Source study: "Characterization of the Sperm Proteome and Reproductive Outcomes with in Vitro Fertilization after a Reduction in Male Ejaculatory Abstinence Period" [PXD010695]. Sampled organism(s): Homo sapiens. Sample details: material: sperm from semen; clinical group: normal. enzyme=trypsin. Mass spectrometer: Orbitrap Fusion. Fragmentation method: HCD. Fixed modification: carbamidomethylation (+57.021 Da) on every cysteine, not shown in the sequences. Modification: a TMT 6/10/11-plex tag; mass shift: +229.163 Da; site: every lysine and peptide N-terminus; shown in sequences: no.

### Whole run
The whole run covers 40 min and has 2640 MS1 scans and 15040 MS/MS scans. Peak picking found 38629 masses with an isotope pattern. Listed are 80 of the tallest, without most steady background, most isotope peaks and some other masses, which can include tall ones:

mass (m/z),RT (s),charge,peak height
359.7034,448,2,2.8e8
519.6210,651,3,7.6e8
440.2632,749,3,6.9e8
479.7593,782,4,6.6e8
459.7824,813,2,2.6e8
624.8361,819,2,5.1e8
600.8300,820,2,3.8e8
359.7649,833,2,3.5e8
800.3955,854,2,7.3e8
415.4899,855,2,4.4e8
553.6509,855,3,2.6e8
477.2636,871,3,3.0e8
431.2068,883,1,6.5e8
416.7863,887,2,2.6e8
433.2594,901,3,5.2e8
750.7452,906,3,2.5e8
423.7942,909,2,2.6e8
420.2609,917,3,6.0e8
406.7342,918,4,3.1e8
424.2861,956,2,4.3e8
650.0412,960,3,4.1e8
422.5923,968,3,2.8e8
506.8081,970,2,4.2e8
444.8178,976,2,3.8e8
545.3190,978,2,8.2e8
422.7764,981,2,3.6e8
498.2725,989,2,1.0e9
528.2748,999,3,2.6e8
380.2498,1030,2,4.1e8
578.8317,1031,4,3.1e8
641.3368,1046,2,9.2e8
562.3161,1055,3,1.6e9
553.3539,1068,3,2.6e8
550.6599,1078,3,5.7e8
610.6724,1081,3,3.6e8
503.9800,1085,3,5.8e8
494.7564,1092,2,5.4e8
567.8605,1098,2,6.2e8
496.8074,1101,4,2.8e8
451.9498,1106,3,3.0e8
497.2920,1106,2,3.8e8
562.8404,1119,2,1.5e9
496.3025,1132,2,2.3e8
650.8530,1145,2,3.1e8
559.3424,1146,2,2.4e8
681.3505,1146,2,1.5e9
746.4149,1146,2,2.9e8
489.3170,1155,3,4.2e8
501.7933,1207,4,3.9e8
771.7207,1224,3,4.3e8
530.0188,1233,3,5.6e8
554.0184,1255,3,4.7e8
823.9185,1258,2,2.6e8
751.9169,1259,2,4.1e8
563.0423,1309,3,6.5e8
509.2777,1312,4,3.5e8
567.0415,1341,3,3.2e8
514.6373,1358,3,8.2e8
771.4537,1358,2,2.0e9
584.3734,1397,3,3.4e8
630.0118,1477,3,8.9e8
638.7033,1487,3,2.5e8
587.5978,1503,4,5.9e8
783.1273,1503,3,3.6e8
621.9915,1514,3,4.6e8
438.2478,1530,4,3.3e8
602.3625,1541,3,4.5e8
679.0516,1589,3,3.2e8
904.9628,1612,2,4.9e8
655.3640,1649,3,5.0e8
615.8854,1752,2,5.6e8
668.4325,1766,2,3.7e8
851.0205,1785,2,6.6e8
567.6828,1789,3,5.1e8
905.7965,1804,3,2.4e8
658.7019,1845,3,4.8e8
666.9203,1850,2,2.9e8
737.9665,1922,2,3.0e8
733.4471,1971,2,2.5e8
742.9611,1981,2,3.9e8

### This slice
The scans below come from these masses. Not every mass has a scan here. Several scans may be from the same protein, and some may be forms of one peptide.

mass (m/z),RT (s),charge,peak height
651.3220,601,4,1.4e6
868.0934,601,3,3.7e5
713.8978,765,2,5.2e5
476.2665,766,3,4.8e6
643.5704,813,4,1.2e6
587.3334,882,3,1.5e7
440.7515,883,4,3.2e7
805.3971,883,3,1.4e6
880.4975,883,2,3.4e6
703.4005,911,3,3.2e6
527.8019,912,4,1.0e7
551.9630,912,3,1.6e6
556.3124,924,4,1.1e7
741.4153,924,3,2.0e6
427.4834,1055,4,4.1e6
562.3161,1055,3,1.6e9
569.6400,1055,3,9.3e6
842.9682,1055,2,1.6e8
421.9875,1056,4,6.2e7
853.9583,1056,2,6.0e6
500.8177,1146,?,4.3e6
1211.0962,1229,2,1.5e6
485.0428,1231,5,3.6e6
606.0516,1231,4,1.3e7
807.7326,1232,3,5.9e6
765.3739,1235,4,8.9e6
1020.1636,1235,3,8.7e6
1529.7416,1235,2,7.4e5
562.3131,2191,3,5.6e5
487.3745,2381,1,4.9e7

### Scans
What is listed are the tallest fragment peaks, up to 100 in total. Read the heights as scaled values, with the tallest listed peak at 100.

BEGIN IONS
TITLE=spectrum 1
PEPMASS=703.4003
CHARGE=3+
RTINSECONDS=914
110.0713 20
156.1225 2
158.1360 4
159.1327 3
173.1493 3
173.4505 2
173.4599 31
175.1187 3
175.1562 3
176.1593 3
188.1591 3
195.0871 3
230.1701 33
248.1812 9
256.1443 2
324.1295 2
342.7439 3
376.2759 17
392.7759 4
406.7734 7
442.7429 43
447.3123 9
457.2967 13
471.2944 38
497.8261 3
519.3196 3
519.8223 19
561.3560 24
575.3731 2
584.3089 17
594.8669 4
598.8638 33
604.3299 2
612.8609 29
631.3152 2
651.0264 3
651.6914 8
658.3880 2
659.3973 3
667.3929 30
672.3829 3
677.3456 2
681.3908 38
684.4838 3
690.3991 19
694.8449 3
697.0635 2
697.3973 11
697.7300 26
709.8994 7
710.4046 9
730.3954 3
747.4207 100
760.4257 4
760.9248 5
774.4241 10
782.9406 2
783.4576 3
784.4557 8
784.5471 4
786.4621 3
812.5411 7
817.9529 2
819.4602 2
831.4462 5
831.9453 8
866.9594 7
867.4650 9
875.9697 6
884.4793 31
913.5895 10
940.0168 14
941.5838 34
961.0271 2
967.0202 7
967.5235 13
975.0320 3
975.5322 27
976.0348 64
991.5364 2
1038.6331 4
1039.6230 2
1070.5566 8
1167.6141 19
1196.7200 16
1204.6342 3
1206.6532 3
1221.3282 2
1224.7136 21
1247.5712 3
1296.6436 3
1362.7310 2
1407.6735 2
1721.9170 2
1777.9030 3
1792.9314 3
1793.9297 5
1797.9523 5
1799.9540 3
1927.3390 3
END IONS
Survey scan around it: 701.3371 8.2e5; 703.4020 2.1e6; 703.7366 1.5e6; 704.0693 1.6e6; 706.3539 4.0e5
Fragment annotation:
  376.2759 y1 +K
  447.3123 y2 +A
  561.3560 y3 +N
  690.3991 y4 +E
  747.4207 y5 +G
  884.4793 y6 +H
  442.7429 y6++
  1070.5566 y7 +W
  1167.6141 y8 +P
  584.3089 y8++
  1296.6436 y9 +E
  684.4838 b2 +PK
  342.7439 b2++
  812.5411 b3 +Q
  406.7734 b3++
  941.5838 b4 +E
  471.2944 b4++
  1038.6331 b5 +P
  519.8223 b5++
  1224.7136 b6 +W
  612.8609 b6++
  681.3908 b7++ +H
  709.8994 b8++ +G
  774.4241 b9++ +E
  831.4462 b10++ +N
  866.9594 b11++ +A
  672.3829 y4-H2O
  730.3954 y5-NH3
  1407.6735 y10-NH3
  784.5471 a3
  913.5895 a4
  1196.7200 a6
  697.3973 precursor-H2O+++
  697.7300 precursor-NH3+++
  195.0871 internal HG
  324.1295 internal HGE
  110.0713 imm H
  230.1701 intact tag
  710.4046 b8++ isotope
  831.9453 b10++ isotope
  867.4650 b11++ isotope
Suggested sequence: PKQEPWHGENAK
Posterior probability: 0.99

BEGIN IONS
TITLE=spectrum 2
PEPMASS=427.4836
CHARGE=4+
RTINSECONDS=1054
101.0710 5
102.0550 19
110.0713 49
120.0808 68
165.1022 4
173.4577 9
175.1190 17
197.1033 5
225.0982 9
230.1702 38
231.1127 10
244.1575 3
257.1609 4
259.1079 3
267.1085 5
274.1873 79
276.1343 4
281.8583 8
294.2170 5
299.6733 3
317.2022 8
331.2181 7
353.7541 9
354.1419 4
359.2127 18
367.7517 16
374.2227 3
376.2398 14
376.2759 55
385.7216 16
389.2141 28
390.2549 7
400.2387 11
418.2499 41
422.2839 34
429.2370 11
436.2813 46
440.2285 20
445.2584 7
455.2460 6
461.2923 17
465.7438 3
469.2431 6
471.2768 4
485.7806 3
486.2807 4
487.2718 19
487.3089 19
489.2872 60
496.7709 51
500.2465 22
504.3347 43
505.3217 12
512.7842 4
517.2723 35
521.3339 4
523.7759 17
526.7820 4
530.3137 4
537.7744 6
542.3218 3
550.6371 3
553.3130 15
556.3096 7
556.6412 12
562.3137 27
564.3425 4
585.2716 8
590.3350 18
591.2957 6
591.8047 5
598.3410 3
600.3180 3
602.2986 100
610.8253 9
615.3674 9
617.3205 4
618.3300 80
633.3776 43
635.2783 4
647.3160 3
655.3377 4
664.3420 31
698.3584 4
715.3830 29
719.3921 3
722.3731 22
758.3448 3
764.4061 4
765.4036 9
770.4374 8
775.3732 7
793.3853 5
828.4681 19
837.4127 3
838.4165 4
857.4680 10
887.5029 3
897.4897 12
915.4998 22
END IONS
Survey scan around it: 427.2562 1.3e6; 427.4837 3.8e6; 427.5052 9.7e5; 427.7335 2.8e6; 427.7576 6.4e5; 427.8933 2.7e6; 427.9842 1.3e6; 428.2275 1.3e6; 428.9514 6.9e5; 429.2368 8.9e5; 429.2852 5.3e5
Fragment annotation:
  376.2759 y1 +K
  504.3347 y2 +Q
  633.3776 y3 +E
  770.4374 y4 +H
  385.7216 y4++
  857.4680 y5 +S
  429.2370 y5++
  485.7806 y6++ +L
  542.3218 y7++ +L
  610.8253 y8++ +D(na)
  359.2127 b1 +E
  487.2718 b2 +Q
  537.7744 b7++
  602.2986 b8++ +E
  487.3089 y2-NH3
  244.1575 y2-NH3++
  615.3674 y3-H2O
  331.2181 a1
  354.1419 internal SHE
  101.0710 imm Q
  102.0550 imm E
  110.0713 imm H
  230.1702 intact tag
Suggested sequence: EQDLLSHEQK with a sodium ion in place of a proton (+21.982 Da) (unlocalised)
Posterior probability: 0.90

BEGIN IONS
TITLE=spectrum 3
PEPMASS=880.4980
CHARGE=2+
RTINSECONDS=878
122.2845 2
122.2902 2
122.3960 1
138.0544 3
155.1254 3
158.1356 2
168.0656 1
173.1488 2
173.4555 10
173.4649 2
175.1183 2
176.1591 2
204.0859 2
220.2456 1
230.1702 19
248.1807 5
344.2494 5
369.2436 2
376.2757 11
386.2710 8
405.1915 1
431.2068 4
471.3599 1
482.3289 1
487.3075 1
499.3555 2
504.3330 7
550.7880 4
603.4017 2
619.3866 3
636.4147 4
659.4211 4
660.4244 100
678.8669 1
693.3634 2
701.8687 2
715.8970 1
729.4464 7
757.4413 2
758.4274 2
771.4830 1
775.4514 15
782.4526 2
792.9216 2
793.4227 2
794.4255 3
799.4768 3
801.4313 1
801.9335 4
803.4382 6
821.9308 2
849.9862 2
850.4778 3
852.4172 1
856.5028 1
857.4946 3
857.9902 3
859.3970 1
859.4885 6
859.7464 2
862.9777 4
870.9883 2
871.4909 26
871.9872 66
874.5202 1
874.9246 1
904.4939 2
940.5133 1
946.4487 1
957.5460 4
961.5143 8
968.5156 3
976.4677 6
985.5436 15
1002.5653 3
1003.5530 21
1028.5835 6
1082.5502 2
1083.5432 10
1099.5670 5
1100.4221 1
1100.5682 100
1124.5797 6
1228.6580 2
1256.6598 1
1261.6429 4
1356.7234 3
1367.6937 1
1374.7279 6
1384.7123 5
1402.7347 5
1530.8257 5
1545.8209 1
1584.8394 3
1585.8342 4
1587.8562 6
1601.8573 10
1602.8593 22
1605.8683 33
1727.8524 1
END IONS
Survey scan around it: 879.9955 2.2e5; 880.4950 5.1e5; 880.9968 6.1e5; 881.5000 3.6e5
Fragment annotation:
  376.2757 y1 +K
  504.3330 y2 +Q
  603.4017 y3 +V
  660.4244 y4 +G
  775.4514 y5 +N(deam)
  904.4939 y6 +E
  961.5143 y7 +G
  1124.5797 y8 +Y
  1261.6429 y9 +H
  1374.7279 y10 +L
  386.2710 b1 +R
  499.3555 b2 +L
  636.4147 b3 +H
  799.4768 b4 +Y
  856.5028 b5 +G
  985.5436 b6 +E
  1100.5682 b7 +N(deam)
  550.7880 b7++
  1256.6598 b9 +GV
  1384.7123 b10 +Q
  487.3075 y2-NH3
  758.4274 y5-NH3
  1356.7234 y10-H2O
  482.3289 b2-NH3
  619.3866 b3-NH3
  782.4526 b4-NH3
  968.5156 b6-NH3
  1082.5502 b7-H2O
  1083.5432 b7-NH3
  1367.6937 b10-NH3
  471.3599 a2
  771.4830 a4
  957.5460 a6
  1228.6580 a9
  871.4909 precursor-H2O++
  871.9872 precursor-NH3++
  230.1702 intact tag
Suggested sequence: RLHYGEN(deam)GVQK
Posterior probability: 0.99

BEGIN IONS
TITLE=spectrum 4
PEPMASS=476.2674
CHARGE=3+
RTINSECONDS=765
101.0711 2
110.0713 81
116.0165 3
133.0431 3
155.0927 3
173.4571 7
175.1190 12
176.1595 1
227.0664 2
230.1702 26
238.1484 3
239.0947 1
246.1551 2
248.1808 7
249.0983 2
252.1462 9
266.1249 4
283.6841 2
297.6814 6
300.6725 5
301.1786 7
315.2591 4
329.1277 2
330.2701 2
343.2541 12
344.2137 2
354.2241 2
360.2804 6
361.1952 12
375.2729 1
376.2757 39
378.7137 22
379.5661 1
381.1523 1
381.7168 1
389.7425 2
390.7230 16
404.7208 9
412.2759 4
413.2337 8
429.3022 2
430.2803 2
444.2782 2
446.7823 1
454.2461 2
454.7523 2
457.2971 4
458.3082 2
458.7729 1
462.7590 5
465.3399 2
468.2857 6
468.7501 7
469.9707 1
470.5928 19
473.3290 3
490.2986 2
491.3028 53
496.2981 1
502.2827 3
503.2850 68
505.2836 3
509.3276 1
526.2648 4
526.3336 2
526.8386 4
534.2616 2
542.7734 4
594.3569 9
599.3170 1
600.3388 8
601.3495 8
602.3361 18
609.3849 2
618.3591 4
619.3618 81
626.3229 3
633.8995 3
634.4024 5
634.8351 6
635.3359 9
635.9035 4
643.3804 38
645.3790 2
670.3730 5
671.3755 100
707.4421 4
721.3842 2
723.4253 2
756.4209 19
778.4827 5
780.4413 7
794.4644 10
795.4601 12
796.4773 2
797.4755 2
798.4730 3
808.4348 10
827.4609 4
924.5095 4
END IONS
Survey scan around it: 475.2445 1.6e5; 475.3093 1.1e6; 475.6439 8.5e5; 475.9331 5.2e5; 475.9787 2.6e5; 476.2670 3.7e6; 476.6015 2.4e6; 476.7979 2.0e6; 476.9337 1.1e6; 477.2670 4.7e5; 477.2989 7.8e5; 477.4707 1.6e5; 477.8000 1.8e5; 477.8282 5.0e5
Fragment annotation:
  376.2757 y1 +K
  491.3028 y2 +D
  246.1551 y2++
  619.3618 y3 +Q
  756.4209 y4 +H
  378.7137 y4++
  827.4609 y5 +A
  924.5095 y6 +P
  462.7590 y6++
  542.7734 y7++ +C
  343.2541 b1 +L
  503.2850 b2 +C
  600.3388 b3 +P
  671.3755 b4 +A
  808.4348 b5 +H
  404.7208 b5++
  468.7501 b6++ +Q
  526.2648 b7++ +D
  601.3495 y3-H2O
  602.3361 y3-NH3
  301.1786 y3-H2O++
  454.2461 y6-NH3++
  534.2616 y7-NH3++
  315.2591 a1
  643.3804 a4
  780.4413 a5
  470.5928 precursor-NH3+++
  266.1249 internal HQ
  329.1277 internal CPA
  381.1523 internal HQD
  101.0711 imm Q
  110.0713 imm H
  133.0431 imm C(cam)
  230.1702 intact tag
  454.7523 y6-NH3++ isotope
Suggested sequence: LCPAHQDK
Posterior probability: 0.99

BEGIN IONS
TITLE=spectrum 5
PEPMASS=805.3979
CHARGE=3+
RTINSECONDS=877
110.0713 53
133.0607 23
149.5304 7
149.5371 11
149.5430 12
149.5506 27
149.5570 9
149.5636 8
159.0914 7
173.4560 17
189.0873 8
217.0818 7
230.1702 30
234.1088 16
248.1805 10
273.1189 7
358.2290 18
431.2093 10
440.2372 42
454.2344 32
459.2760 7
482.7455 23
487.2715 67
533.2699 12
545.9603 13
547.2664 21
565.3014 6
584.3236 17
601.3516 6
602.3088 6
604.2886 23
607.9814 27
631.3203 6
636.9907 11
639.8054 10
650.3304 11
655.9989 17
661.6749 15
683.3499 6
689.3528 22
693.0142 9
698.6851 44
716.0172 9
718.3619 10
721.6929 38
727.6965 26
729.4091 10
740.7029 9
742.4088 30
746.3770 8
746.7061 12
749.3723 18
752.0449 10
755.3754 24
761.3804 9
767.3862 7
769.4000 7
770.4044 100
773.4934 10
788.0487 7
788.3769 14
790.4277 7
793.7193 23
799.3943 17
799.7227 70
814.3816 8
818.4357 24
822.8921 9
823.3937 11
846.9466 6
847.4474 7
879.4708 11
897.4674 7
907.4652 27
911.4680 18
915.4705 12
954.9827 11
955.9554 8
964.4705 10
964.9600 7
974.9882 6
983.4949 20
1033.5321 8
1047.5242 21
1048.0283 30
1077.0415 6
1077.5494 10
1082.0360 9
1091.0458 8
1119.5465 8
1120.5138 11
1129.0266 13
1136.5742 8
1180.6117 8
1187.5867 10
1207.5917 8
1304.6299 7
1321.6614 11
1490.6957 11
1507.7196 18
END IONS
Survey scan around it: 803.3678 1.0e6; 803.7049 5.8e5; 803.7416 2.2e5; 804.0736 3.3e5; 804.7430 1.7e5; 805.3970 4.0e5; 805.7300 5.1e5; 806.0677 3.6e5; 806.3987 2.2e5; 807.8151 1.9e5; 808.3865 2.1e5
Fragment annotation:
  133.0607 y1 +N
  234.1088 y2 +T
  1136.5742 y9
  1321.6614 y11 +NA
  1507.7196 y13 +GE
  822.8921 y14++ +H
  358.2290 b1 +Q
  487.2715 b2 +E
  584.3236 b3 +P
  770.4044 b4 +W
  907.4652 b5 +H
  454.2344 b5++
  482.7455 b6++ +G
  547.2664 b7++ +E
  604.2886 b8++ +N
  639.8054 b9++ +A
  818.4357 b10++ +K
  846.9466 b11++ +G
  911.4680 b12++ +E
  954.9827 b13++ +S
  983.4949 b14++ +G
  1047.5242 b15++ +Q
  1091.0458 b16++ +S
  217.0818 y2-NH3
  1119.5465 y9-NH3
  1304.6299 y11-NH3
  1490.6957 y13-NH3
  814.3816 y14-NH3++
  974.9882 b14-NH3++
  1082.0360 b16-H2O++
  459.2760 a2
  742.4088 a4
  879.4708 a5
  799.3943 precursor-H2O+++
  799.7227 precursor-NH3+++
  1207.5917 precursor++
  189.0873 internal ST
  273.1189 internal SGQ
  110.0713 imm H
  159.0914 imm W
  230.1702 intact tag
  823.3937 y14++ isotope
  847.4474 b11++ isotope
  1048.0283 b15++ isotope
Suggested sequence: QEPWHGENAKGESGQSTN
Posterior probability: 0.99

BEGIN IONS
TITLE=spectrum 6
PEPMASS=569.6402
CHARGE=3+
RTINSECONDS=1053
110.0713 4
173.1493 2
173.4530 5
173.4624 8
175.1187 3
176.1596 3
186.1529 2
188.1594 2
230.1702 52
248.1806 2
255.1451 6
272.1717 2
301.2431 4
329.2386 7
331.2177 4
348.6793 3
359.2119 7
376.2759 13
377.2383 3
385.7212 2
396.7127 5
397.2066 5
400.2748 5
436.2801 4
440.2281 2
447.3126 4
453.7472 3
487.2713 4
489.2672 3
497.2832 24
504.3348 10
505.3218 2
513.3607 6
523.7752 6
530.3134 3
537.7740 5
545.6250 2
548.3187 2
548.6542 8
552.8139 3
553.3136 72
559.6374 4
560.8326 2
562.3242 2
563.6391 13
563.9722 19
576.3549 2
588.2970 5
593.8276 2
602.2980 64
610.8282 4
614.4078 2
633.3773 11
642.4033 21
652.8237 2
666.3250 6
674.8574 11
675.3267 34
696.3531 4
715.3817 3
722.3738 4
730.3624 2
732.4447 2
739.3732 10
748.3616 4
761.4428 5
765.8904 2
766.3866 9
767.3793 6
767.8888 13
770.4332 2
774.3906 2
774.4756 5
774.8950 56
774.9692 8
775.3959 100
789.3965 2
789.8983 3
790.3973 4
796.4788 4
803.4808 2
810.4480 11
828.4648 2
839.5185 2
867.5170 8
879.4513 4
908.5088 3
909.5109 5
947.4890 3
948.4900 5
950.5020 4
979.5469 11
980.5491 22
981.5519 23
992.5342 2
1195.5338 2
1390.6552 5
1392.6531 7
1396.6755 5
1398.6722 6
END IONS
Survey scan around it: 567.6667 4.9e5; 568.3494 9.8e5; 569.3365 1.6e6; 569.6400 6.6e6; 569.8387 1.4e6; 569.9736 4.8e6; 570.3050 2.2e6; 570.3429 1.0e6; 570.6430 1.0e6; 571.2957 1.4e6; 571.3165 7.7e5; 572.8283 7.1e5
Fragment annotation: nothing assigned
Suggested sequence: unknown

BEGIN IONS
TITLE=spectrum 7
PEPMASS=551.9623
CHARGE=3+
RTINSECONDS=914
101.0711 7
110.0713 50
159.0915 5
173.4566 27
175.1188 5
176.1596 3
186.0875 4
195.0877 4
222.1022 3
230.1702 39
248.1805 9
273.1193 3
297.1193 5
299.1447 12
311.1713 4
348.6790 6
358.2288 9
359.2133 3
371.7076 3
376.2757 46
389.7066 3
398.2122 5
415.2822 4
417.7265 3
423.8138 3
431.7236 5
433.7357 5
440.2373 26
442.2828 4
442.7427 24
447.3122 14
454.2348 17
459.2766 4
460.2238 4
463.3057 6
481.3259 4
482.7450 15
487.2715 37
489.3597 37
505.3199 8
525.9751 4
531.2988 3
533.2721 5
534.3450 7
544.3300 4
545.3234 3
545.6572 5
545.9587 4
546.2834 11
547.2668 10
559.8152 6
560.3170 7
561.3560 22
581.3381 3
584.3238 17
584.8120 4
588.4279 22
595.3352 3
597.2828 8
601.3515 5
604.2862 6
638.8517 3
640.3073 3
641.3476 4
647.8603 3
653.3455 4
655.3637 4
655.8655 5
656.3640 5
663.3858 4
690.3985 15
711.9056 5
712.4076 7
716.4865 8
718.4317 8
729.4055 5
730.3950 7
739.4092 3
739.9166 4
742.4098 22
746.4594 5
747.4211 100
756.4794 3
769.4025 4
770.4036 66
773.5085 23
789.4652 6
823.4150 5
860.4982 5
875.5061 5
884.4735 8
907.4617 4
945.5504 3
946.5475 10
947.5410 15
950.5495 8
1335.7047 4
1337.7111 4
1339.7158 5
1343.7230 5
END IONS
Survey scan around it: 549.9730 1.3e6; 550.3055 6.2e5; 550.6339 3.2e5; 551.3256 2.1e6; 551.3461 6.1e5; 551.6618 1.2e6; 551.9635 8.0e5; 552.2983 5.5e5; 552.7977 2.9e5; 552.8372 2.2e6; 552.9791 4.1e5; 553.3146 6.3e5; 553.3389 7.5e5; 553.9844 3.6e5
Relative to scan 1, this peptide measures about 454.31 Da lighter. Shared peaks include that scan's y1, y2, y3, y4, y5, y6 and y6++. Moved by the same mass, divided by the ion's charge: that scan's b3 to 358.2288 (b1 here), b4 to 487.2715 (b2 here), b5 to 584.3238 (b3 here), b6 to 770.4036 (b4 here), b7++ to 454.2348 (b5++ here).
Fragment annotation:
  376.2757 y1 +K
  447.3122 y2 +A
  561.3560 y3 +N
  690.3985 y4 +E
  747.4211 y5 +G
  884.4735 y6 +H
  442.7427 y6++
  358.2288 b1 +Q
  487.2715 b2 +E
  584.3238 b3 +P
  770.4036 b4 +W
  907.4617 b5 +H
  454.2348 b5++
  482.7450 b6++ +G
  547.2668 b7++ +E
  604.2862 b8++ +N
  544.3300 y3-NH3
  729.4055 y5-H2O
  730.3950 y5-NH3
  433.7357 y6-H2O++
  459.2766 a2
  742.4098 a4
  545.9587 precursor-H2O+++
  546.2834 precursor-NH3+++
  186.0875 internal NA
  195.0877 internal HG
  101.0711 imm Q
  110.0713 imm H
  159.0915 imm W
  230.1702 intact tag
Suggested sequence: QEPWHGENAK
Posterior probability: 0.99

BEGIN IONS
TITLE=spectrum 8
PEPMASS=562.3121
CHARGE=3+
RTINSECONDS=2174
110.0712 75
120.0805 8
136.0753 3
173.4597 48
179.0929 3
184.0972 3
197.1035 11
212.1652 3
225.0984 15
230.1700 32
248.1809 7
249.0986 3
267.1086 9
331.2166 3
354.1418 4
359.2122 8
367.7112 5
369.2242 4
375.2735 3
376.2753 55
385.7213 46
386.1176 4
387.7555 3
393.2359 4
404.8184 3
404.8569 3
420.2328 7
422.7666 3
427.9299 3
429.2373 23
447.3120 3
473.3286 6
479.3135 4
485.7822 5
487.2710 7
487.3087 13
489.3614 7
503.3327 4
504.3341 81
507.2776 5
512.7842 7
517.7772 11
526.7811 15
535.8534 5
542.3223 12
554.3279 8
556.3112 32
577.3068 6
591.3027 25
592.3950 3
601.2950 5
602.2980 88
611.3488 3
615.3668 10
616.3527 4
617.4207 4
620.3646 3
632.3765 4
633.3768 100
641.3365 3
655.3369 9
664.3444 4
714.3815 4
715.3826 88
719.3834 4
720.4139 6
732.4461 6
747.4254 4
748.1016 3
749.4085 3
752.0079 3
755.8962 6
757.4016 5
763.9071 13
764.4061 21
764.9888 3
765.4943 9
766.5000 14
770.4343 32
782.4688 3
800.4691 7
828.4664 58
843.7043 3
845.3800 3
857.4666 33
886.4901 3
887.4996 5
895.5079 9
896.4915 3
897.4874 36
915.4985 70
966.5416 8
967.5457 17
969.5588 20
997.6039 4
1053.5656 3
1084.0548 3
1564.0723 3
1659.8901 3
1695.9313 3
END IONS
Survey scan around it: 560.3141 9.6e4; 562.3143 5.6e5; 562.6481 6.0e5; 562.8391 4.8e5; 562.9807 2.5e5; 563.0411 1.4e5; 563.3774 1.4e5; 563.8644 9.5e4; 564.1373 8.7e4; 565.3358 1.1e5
Compared with scan 2, this peptide measures about 21.99 Da lighter. Shared peaks include that scan's y2, y3, y4, y4++, y5, y5++, y6++ and y7++. Moved by the same mass, divided by the ion's charge: that scan's b7++ to 526.7811, b8++ to 591.3027.
Fragment annotation:
  376.2753 y1 +K
  504.3341 y2 +Q
  633.3768 y3 +E
  770.4343 y4 +H
  385.7213 y4++
  857.4666 y5 +S
  429.2373 y5++
  485.7822 y6++ +L
  542.3223 y7++ +L
  359.2122 b1 +E
  487.2710 b2 +Q
  602.2980 b3 +D
  715.3826 b4 +L
  828.4664 b5 +L
  915.4985 b6 +S
  526.7811 b7++ +H
  591.3027 b8++ +E
  655.3369 b9++ +Q
  487.3087 y2-NH3
  615.3668 y3-H2O
  616.3527 y3-NH3
  420.2328 y5-H2O++
  897.4874 b6-H2O
  517.7772 b7-H2O++
  331.2166 a1
  800.4691 a5
  887.4996 a6
  556.3112 precursor-H2O+++
  197.1035 internal SH-CO
  225.0984 internal SH
  249.0986 internal HE-H2O
  267.1086 internal HE
  354.1418 internal SHE
  110.0712 imm H
  230.1700 intact tag
Suggested sequence: EQDLLSHEQK
Posterior probability: 0.99

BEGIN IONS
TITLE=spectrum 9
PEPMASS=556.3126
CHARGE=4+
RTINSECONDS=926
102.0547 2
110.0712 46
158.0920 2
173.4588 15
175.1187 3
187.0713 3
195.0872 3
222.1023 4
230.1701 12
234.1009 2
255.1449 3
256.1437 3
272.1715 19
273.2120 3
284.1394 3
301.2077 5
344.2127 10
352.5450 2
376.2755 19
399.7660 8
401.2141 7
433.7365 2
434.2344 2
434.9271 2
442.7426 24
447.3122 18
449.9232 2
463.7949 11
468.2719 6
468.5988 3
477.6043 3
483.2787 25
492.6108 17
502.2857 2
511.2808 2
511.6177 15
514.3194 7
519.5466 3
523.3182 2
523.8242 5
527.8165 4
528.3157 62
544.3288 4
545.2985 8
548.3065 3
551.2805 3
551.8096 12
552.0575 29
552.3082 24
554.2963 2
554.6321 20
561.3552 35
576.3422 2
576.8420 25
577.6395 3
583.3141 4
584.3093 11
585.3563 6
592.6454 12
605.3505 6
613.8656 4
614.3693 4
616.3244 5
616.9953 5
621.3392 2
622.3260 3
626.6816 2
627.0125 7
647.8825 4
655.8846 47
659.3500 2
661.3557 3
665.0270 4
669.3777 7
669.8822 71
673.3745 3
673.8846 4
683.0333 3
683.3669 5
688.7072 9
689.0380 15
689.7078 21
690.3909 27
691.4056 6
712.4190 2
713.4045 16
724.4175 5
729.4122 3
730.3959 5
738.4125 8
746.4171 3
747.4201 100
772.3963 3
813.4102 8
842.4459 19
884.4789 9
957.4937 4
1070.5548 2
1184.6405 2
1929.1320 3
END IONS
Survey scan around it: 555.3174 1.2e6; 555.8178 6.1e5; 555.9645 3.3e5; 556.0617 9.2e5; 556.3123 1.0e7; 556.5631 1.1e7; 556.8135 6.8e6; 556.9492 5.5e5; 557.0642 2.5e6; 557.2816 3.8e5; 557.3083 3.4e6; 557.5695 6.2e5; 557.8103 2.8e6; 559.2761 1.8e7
Against scan 1, the neutral mass is about 114.04 Da heavier. The peaks in common include scan 1's y1, y2, y3, y5, y6, y6++, y7 and y8++. Moved by the same mass, divided by the ion's charge: scan 1's b2++ to 399.7660 (b3++ here), b3++ to 463.7949 (b4++ here), b4++ to 528.3157 (b5++ here), b5++ to 576.8420 (b6++ here), b6++ to 669.8822 (b7++ here).
Fragment annotation:
  376.2755 y1 +K
  447.3122 y2 +A
  561.3552 y3 +N
  747.4201 y5 +GE
  884.4789 y6 +H
  442.7426 y6++
  1070.5548 y7 +W
  584.3093 y8++ +P
  627.0125 y12+++
  344.2127 b1 +N
  399.7660 b3++ +PK
  463.7949 b4++ +Q
  528.3157 b5++ +E
  576.8420 b6++ +P
  669.8822 b7++ +W
  738.4125 b8++ +H
  492.6108 b8+++
  511.6177 b9+++ +G
  554.6321 b10+++ +E
  592.6454 b11+++ +N
  616.3244 b12+++ +A
  544.3288 y3-NH3
  673.3745 y4-NH3
  729.4122 y5-H2O
  730.3959 y5-NH3
  433.7365 y6-H2O++
  434.2344 y6-NH3++
  551.8096 precursor-H2O++++
  552.0575 precursor-NH3++++
  187.0713 internal GE
  195.0872 internal HG
  256.1437 internal PW-CO
  284.1394 internal PW
  712.4190 internal PKQE
  102.0547 imm E
  110.0712 imm H
  230.1701 intact tag
  552.3082 precursor-NH3++++ isotope
Suggested sequence: NPKQEPWHGENAK
Posterior probability: 0.99

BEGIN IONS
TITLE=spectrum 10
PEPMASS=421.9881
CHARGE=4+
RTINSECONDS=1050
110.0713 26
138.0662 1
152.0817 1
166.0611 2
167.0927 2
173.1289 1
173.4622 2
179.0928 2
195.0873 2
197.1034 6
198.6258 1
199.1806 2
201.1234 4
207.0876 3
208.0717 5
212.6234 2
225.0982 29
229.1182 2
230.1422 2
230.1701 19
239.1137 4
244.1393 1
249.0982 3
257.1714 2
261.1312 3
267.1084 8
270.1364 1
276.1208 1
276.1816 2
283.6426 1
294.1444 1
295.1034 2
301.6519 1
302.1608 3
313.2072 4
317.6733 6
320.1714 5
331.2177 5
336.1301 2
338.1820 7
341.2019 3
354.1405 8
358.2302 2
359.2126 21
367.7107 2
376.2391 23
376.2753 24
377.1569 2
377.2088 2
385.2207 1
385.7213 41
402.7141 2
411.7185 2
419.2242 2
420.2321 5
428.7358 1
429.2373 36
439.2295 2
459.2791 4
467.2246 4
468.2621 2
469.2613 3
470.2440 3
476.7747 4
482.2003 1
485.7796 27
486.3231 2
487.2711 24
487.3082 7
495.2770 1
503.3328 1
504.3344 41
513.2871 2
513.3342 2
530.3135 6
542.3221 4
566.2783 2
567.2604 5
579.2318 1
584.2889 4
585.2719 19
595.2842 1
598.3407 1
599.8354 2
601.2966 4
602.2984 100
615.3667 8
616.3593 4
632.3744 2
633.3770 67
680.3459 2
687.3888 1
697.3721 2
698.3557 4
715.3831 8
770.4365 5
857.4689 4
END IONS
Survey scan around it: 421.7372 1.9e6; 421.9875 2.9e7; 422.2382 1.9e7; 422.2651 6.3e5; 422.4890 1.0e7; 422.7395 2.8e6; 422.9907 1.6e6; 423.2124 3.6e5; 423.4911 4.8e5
The same neutral mass as scan 8, in a different charge state, but 19 min earlier. Recurring here: that scan's y2, y3, y4, y4++, y5, y5++, y6++ and y7++.
Fragment annotation:
  376.2753 y1 +K
  504.3344 y2 +Q
  633.3770 y3 +E
  770.4365 y4 +H
  385.7213 y4++
  857.4689 y5 +S
  429.2373 y5++
  485.7796 y6++ +L
  542.3221 y7++ +L
  599.8354 y8++ +D
  359.2126 b1 +E
  487.2711 b2 +Q
  602.2984 b3 +D
  715.3831 b4 +L
  486.3231 y2-H2O
  487.3082 y2-NH3
  615.3667 y3-H2O
  377.2088 y4-NH3++
  420.2321 y5-H2O++
  476.7747 y6-H2O++
  469.2613 b2-H2O
  470.2440 b2-NH3
  584.2889 b3-H2O
  585.2719 b3-NH3
  697.3721 b4-H2O
  698.3557 b4-NH3
  331.2177 a1
  459.2791 a2
  687.3888 a4
  173.1289 internal LS-CO
  197.1034 internal SH-CO
  201.1234 internal LS
  207.0876 internal SH-H2O
  225.0982 internal SH
  229.1182 internal DL
  239.1137 internal HE-CO
  249.0982 internal HE-H2O
  267.1084 internal HE
  320.1714 internal LSH-H2O
  336.1301 internal SHE-H2O
  338.1820 internal LSH
  354.1405 internal SHE
  467.2246 internal LSHE
  482.2003 internal SHEQ
  110.0713 imm H
  230.1701 intact tag
Suggested sequence: EQDLLSHEQK
Posterior probability: 0.99

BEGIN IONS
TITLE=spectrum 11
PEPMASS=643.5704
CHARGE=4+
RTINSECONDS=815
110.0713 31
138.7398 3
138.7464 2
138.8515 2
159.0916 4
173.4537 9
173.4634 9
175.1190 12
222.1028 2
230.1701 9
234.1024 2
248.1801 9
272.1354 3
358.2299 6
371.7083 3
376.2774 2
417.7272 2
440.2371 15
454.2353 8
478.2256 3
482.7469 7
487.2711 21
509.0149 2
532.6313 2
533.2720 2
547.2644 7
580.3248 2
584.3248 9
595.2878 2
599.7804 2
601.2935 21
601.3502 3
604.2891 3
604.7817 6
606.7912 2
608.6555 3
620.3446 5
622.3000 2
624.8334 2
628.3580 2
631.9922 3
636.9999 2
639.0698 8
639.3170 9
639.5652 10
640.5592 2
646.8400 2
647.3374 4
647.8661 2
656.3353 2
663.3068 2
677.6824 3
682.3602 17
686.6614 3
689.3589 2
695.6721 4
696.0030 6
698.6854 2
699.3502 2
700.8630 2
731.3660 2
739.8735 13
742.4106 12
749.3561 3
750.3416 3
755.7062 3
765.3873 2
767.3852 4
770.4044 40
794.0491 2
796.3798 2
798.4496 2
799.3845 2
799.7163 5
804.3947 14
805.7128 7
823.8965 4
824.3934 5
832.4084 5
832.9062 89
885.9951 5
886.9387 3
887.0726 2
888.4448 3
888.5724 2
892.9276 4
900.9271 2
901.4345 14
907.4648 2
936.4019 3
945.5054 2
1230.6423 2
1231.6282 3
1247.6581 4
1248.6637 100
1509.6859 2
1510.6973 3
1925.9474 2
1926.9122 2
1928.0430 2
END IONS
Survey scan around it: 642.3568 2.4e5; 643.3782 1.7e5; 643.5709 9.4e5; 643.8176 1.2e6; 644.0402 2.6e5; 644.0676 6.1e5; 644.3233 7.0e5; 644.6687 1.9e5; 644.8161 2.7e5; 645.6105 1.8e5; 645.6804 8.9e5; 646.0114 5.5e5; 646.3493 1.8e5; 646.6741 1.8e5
Compared with scan 5, the neutral mass is about 157.08 Da heavier. Recurring here: that scan's b2, b3, b4, b5, b5++, b6++, b7++ and b8++. Shifted by that mass, divided by the ion's charge: that scan's y14++ to 901.4345 (y15++ here).
Fragment annotation:
  175.1190 y1 +R
  478.2256 y4 +STN(deam)
  663.3068 y6 +GQ
  750.3416 y7 +S
  936.4019 y9 +GE
  647.3374 y10++ +K
  739.8735 y12++ +NA
  804.3947 y13++ +E
  832.9062 y14++ +G
  901.4345 y15++ +H
  601.2935 y15+++
  695.6721 y17+++ +PW
  358.2299 b1 +Q
  487.2711 b2 +E
  584.3248 b3 +P
  770.4044 b4 +W
  907.4648 b5 +H
  454.2353 b5++
  482.7469 b6++ +G
  547.2644 b7++ +E
  604.2891 b8++ +N
  698.6854 b15+++
  799.7163 b18+++ +STN(deam)
  272.1354 y2-H2O
  731.3660 y12-NH3++
  823.8965 y14-H2O++
  824.3934 y14-NH3++
  892.9276 y15-NH3++
  595.2878 b8-H2O++
  742.4106 a4
  639.0698 precursor-H2O++++
  639.3170 precursor-NH3++++
  110.0713 imm H
  159.0916 imm W
  230.1701 intact tag
  639.5652 precursor-NH3++++ isotope
  696.0030 y17+++ isotope
Suggested sequence: QEPWHGENAKGESGQSTN(deam)R
Posterior probability: 0.65

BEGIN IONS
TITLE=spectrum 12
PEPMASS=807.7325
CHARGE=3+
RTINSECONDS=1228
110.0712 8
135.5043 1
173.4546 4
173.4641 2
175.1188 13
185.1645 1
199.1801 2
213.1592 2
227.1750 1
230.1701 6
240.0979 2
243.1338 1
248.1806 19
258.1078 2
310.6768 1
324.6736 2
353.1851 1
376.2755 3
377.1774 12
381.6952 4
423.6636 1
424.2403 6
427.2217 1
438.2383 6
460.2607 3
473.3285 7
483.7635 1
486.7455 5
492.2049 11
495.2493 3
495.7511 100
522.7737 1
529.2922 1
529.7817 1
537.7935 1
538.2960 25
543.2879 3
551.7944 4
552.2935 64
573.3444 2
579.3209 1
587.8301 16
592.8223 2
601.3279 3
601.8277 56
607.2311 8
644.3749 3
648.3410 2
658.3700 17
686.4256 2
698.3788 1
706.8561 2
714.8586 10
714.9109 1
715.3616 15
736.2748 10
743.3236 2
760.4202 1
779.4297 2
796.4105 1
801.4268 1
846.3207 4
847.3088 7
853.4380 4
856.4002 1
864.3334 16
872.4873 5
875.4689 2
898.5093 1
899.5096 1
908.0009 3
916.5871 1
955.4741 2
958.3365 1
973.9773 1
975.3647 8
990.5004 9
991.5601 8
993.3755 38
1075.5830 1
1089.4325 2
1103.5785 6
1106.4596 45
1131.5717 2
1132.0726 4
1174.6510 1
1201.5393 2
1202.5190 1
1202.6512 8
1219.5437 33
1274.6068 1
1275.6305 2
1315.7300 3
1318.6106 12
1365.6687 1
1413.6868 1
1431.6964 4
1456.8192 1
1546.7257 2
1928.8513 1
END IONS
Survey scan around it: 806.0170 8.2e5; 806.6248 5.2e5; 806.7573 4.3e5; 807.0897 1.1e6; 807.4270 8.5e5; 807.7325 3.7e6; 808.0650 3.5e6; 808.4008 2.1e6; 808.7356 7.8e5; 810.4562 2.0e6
Fragment annotation:
  175.1188 y1 +R
  377.1774 y3 +SD
  492.2049 y4 +D
  607.2311 y5 +D
  736.2748 y6 +E
  864.3334 y7 +Q
  993.3755 y8 +E
  1106.4596 y9 +I
  1219.5437 y10 +I
  1318.6106 y11 +V
  1431.6964 y12 +I
  1546.7257 y13 +D
  648.3410 b4
  324.6736 b4++
  353.1851 b5++ +G
  381.6952 b6++ +G
  875.4689 b7 +L
  438.2383 b7++
  990.5004 b8 +D
  495.7511 b8++
  1103.5785 b9 +I
  552.2935 b9++
  1202.6512 b10 +V
  601.8277 b10++
  1315.7300 b11 +I
  658.3700 b11++
  714.9109 b12++ +I
  779.4297 b13++ +E
  846.3207 y7-H2O
  847.3088 y7-NH3
  423.6636 y7-H2O++
  975.3647 y8-H2O
  1089.4325 y9-NH3
  1201.5393 y10-H2O
  1202.5190 y10-NH3
  1413.6868 y12-H2O
  486.7455 b8-H2O++
  543.2879 b9-H2O++
  592.8223 b10-H2O++
  1075.5830 a9
  1174.6510 a10
  185.1645 internal IV-CO
  199.1801 internal II-CO
  213.1592 internal IV
  227.1750 internal II
  240.0979 internal EQ-H2O
  243.1338 internal IE
  258.1078 internal EQ
  110.0712 imm H
  230.1701 intact tag
Suggested sequence: HGSHGGLDIVIIEQEDDSDR
Posterior probability: 0.99

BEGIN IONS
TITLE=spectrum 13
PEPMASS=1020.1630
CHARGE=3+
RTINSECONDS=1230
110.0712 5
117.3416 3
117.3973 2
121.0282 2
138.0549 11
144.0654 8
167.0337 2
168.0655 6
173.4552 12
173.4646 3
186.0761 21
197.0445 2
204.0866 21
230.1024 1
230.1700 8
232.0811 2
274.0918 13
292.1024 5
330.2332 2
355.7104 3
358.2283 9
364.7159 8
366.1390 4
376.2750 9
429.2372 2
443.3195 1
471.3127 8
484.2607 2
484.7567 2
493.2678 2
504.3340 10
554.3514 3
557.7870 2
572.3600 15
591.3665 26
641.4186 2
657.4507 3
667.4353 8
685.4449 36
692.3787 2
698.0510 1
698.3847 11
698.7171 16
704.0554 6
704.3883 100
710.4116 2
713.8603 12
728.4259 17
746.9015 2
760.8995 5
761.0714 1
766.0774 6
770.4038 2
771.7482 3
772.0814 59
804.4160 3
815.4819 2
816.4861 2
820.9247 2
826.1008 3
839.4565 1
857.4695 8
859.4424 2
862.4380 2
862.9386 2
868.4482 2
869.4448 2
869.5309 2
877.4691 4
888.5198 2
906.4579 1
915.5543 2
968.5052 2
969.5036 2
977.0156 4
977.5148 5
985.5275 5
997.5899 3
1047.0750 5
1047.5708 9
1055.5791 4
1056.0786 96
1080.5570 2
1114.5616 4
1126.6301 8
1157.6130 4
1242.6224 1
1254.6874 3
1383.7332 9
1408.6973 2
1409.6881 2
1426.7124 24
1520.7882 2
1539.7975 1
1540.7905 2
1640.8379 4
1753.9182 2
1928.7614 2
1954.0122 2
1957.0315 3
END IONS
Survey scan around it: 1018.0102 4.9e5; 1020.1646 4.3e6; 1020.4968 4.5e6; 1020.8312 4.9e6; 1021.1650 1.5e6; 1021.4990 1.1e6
Fragment annotation:
  376.2750 y1 +K
  504.3340 y2 +Q
  591.3665 y3 +S
  728.4259 y4 +H
  364.7159 y4++
  857.4695 y5 +E
  429.2372 y5++
  985.5275 y6 +Q
  493.2678 y6++
  1114.5616 y7 +E
  557.7870 y7++
  1242.6224 y8 +Q
  1426.7124 y10 +PS
  713.8603 y10++
  1539.7975 y11 +I
  770.4038 y11++
  1640.8379 y12 +T
  820.9247 y12++
  1753.9182 y13 +I
  877.4691 y13++
  358.2283 b1 +Q
  471.3127 b2 +I
  572.3600 b3 +T
  685.4449 b4 +I
  869.5309 b6 +PS
  997.5899 b7 +Q
  1126.6301 b8 +E
  1254.6874 b9 +Q
  1383.7332 b10 +E
  1520.7882 b11 +H
  760.8995 b11++
  804.4160 b12++ +S
  868.4482 b13++ +Q
  710.4116 y4-H2O
  355.7104 y4-H2O++
  839.4565 y5-H2O
  968.5052 y6-NH3
  484.2607 y6-H2O++
  484.7567 y6-NH3++
  1408.6973 y10-H2O
  1409.6881 y10-NH3
  554.3514 b3-H2O
  667.4353 b4-H2O
  859.4424 b13-H2O++
  330.2332 a1
  443.3195 a2
  657.4507 a4
  138.0549 HexNAc fragment
  144.0654 HexNAc fragment
  168.0655 HexNAc-2H2O
  186.0761 HexNAc-H2O
  204.0866 HexNAc
  274.0918 NeuAc-H2O
  292.1024 NeuAc
  366.1390 HexHexNAc
  704.3883 Y0+++
  772.0814 Y1+++
  1056.0786 Y0++
  1157.6130 Y1++
  110.0712 imm H
  230.1700 intact tag
  969.5036 y6-NH3 isotope
  1540.7905 y11 isotope
Suggested sequence: QITIPSQEQEHSQK + O-linked sugar of composition HexNAc1Hex1NeuAc2 (+947.323 Da) (site open)
Posterior probability: 0.90

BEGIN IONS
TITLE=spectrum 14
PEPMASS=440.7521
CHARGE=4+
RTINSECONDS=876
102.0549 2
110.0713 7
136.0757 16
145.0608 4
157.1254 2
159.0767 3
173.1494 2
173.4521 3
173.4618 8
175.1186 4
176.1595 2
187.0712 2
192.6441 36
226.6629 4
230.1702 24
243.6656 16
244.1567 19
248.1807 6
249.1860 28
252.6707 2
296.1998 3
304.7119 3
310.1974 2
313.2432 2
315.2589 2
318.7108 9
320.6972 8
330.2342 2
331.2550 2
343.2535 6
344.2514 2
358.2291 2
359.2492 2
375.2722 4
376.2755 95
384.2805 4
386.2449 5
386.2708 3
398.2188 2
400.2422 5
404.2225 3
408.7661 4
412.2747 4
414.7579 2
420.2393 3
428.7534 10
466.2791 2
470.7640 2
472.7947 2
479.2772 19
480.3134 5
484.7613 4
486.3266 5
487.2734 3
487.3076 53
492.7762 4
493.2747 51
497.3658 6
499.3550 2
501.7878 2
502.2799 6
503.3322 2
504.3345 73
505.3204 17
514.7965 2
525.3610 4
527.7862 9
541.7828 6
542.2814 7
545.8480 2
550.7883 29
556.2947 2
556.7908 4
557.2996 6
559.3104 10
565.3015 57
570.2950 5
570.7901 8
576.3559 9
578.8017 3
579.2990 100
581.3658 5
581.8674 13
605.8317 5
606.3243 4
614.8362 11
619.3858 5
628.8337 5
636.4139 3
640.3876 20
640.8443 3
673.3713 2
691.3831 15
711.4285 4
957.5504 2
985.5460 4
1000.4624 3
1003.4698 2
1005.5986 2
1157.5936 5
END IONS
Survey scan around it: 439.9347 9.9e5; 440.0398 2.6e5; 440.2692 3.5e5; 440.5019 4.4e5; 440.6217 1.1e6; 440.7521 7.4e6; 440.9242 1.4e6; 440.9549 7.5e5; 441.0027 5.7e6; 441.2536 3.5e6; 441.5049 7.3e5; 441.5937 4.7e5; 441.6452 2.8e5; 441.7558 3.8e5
The same neutral mass as scan 3, at another charge and at about the same time. Recurring here: scan 3's b1, b2, b3, b6, b7++, y1 and y2.
Fragment annotation:
  376.2755 y1 +K
  504.3345 y2 +Q
  252.6707 y2++
  386.2708 b1 +R
  499.3550 b2 +L
  636.4139 b3 +H
  318.7108 b3++
  400.2422 b4++ +Y
  428.7534 b5++ +G
  985.5460 b6 +E
  493.2747 b6++
  550.7883 b7++ +N(deam)
  1157.5936 b8 +G
  579.2990 b8++
  628.8337 b9++ +V
  359.2492 y1-NH3
  486.3266 y2-H2O
  487.3076 y2-NH3
  244.1567 y2-NH3++
  619.3858 b3-NH3
  310.1974 b3-NH3++
  420.2393 b5-NH3++
  484.7613 b6-NH3++
  541.7828 b7-H2O++
  570.2950 b8-H2O++
  570.7901 b8-NH3++
  957.5504 a6
  159.0767 internal GE-CO
  187.0712 internal GE
  102.0549 imm E
  110.0713 imm H
  136.0757 imm Y
  230.1702 intact tag
  542.2814 b7-H2O++ isotope
Suggested sequence: RLHYGEN(deam)GVQK
Posterior probability: 0.99

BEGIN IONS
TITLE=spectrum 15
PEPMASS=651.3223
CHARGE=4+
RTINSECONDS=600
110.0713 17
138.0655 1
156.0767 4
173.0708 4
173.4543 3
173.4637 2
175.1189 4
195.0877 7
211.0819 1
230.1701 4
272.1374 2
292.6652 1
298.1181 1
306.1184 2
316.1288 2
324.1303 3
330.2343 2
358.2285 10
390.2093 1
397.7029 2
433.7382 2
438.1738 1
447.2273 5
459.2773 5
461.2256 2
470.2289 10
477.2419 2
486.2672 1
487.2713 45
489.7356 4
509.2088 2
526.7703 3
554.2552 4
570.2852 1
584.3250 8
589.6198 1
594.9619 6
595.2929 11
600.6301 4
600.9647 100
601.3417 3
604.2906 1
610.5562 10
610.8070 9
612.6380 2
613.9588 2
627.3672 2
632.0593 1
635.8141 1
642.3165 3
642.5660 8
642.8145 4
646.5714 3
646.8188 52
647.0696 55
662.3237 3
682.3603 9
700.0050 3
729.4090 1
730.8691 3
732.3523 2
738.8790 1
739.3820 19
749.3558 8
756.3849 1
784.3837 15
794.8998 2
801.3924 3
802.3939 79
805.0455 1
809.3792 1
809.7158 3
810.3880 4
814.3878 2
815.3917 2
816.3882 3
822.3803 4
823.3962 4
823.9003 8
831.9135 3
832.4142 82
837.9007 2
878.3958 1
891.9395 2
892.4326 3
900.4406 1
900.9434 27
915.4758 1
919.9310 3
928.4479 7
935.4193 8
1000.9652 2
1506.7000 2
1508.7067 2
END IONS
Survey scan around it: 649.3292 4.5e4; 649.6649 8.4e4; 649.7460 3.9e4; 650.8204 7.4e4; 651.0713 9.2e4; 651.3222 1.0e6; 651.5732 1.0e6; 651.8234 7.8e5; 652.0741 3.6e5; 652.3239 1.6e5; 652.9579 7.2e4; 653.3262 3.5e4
Compared with scan 5, the neutral mass is about 188.09 Da heavier. Shared peaks include that scan's b1, b2 and b3.
Fragment annotation:
  175.1189 y1 +R
  390.2093 y3 +TN
  477.2419 y4 +S
  662.3237 y6 +GQ
  749.3558 y7 +S
  878.3958 y8 +E
  935.4193 y9 +G
  682.3603 y11++ +AK
  739.3820 y12++ +N
  832.4142 y14++ +GE
  900.9434 y15++ +H
  600.9647 y15+++
  358.2285 b1 +Q
  487.2713 b2 +E
  584.3250 b3 +P
  802.3939 b4 +W(diox)
  470.2289 b5++ +H
  272.1374 y2-NH3
  730.8691 y12-NH3++
  794.8998 y13-H2O++
  823.9003 y14-NH3++
  891.9395 y15-H2O++
  892.4326 y15-NH3++
  1000.9652 y16-H2O++
  784.3837 b4-H2O
  461.2256 b5-H2O++
  489.7356 b6-H2O++
  554.2552 b7-H2O++
  330.2343 a1
  459.2773 a2
  646.8188 precursor-H2O++++
  647.0696 precursor-NH3++++
  195.0877 internal HG
  306.1184 internal HGE-H2O
  316.1288 internal PW(diox)
  324.1303 internal HGE
  438.1738 internal HGEN
  110.0713 imm H
  230.1701 intact tag
Suggested sequence: QEPW(diox)HGENAKGESGQSTNR
Posterior probability: 0.90

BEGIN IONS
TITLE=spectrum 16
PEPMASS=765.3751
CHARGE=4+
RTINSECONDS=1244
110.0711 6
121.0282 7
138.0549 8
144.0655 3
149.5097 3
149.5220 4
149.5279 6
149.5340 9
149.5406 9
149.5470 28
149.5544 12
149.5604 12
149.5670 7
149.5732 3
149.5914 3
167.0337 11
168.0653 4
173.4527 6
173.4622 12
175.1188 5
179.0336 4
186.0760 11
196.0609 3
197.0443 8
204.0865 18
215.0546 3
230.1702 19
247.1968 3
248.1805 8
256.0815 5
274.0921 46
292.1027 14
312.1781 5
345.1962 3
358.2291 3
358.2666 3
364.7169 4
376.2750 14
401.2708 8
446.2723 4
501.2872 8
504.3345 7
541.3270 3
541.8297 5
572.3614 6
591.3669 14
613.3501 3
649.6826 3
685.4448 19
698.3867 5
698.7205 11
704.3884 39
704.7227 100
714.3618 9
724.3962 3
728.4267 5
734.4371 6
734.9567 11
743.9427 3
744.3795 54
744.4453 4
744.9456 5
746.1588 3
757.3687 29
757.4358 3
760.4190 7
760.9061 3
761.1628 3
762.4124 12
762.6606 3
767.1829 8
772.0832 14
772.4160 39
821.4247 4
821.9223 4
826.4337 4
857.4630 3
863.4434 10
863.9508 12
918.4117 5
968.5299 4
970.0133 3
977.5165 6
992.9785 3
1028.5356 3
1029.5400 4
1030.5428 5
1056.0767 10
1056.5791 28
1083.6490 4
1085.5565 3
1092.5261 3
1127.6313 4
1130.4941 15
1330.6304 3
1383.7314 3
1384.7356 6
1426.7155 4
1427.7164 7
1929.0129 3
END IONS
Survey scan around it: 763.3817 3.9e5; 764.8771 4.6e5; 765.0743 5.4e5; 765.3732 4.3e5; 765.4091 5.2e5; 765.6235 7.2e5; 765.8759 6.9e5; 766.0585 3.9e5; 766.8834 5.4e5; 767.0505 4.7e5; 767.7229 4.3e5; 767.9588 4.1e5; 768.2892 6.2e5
Fragment annotation:
  376.2750 y1 +K
  504.3345 y2 +Q
  591.3669 y3 +S
  728.4267 y4 +H
  364.7169 y4++
  857.4630 y5 +E
  1426.7155 y10
  358.2291 b1 +Q
  572.3614 b3 +IT
  685.4448 b4 +I
  1383.7314 b10
  760.9061 b11++ +H
  358.2666 y1-H2O
  138.0549 HexNAc fragment
  144.0655 HexNAc fragment
  168.0653 HexNAc-2H2O
  186.0760 HexNAc-H2O
  204.0865 HexNAc
  274.0921 NeuAc-H2O
  292.1027 NeuAc
  704.3884 Y0+++
  772.0832 Y1+++
  1056.0767 Y0++
  110.0711 imm H
  230.1702 intact tag
Suggested sequence: QITIPSQEQEHSQK and O-linked sugar of composition HexNAc1Hex1NeuAc2 (+947.323 Da), position not fixed by the fragments
Posterior probability: 0.90

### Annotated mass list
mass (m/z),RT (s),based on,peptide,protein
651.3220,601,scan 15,QEPW(diox)HGENAKGESGQSTNR,SEMG1
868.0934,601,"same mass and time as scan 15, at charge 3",QEPW(diox)HGENAKGESGQSTNR,SEMG1
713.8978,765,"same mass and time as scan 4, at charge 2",LCPAHQDK,SEMG1
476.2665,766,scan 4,LCPAHQDK,SEMG1
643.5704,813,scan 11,QEPWHGENAKGESGQSTN(deam)R (uncertain),"SEMG1, if the peptide is right"
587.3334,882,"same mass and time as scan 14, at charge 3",RLHYGEN(deam)GVQK,SEMG1
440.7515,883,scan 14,RLHYGEN(deam)GVQK,SEMG1
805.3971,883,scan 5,QEPWHGENAKGESGQSTN,SEMG1
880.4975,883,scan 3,RLHYGEN(deam)GVQK,SEMG1
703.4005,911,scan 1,PKQEPWHGENAK,SEMG1
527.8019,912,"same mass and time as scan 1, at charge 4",PKQEPWHGENAK,SEMG1
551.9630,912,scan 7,QEPWHGENAK,SEMG1
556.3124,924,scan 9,NPKQEPWHGENAK,SEMG1
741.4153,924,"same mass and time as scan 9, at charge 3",NPKQEPWHGENAK,SEMG1
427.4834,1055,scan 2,"EQDLLSHEQK plus a sodium ion in place of a proton (+21.982 Da), site not determined",SEMG1
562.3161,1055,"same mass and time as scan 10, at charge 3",EQDLLSHEQK,SEMG1
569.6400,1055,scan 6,no label,-
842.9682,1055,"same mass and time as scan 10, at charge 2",EQDLLSHEQK,SEMG1
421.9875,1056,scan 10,EQDLLSHEQK,SEMG1
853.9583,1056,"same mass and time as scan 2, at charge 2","EQDLLSHEQK, carrying a sodium ion in place of a proton (+21.982 Da) at an undetermined site",SEMG1
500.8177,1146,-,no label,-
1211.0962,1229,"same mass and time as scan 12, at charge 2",HGSHGGLDIVIIEQEDDSDR,SEMG1
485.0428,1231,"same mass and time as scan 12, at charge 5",HGSHGGLDIVIIEQEDDSDR,SEMG1
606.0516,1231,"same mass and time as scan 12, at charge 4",HGSHGGLDIVIIEQEDDSDR,SEMG1
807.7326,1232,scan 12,HGSHGGLDIVIIEQEDDSDR,SEMG1
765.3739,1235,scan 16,QITIPSQEQEHSQK with O-linked sugar of composition HexNAc1Hex1NeuAc2 (+947.323 Da); the site is not settled,SEMG1
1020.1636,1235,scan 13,"QITIPSQEQEHSQK plus O-linked sugar of composition HexNAc1Hex1NeuAc2 (+947.323 Da), site not determined",SEMG1
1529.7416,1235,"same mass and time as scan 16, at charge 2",QITIPSQEQEHSQK with O-linked sugar of composition HexNAc1Hex1NeuAc2 (+947.323 Da) (unlocalised),SEMG1
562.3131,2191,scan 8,EQDLLSHEQK,SEMG1
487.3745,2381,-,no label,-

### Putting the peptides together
- Scans 1, 2, 3, 4, 5, 7, 8, 9, 10, 12, 13, 14, 15 and 16: 10 peptides of Semenogelin-1 (SEMG1, P04279). These scans cover residues 238-245, 297-307, 329-342, 392-423 and 428-447 of its 462 residues. Scan 11 may belong here too.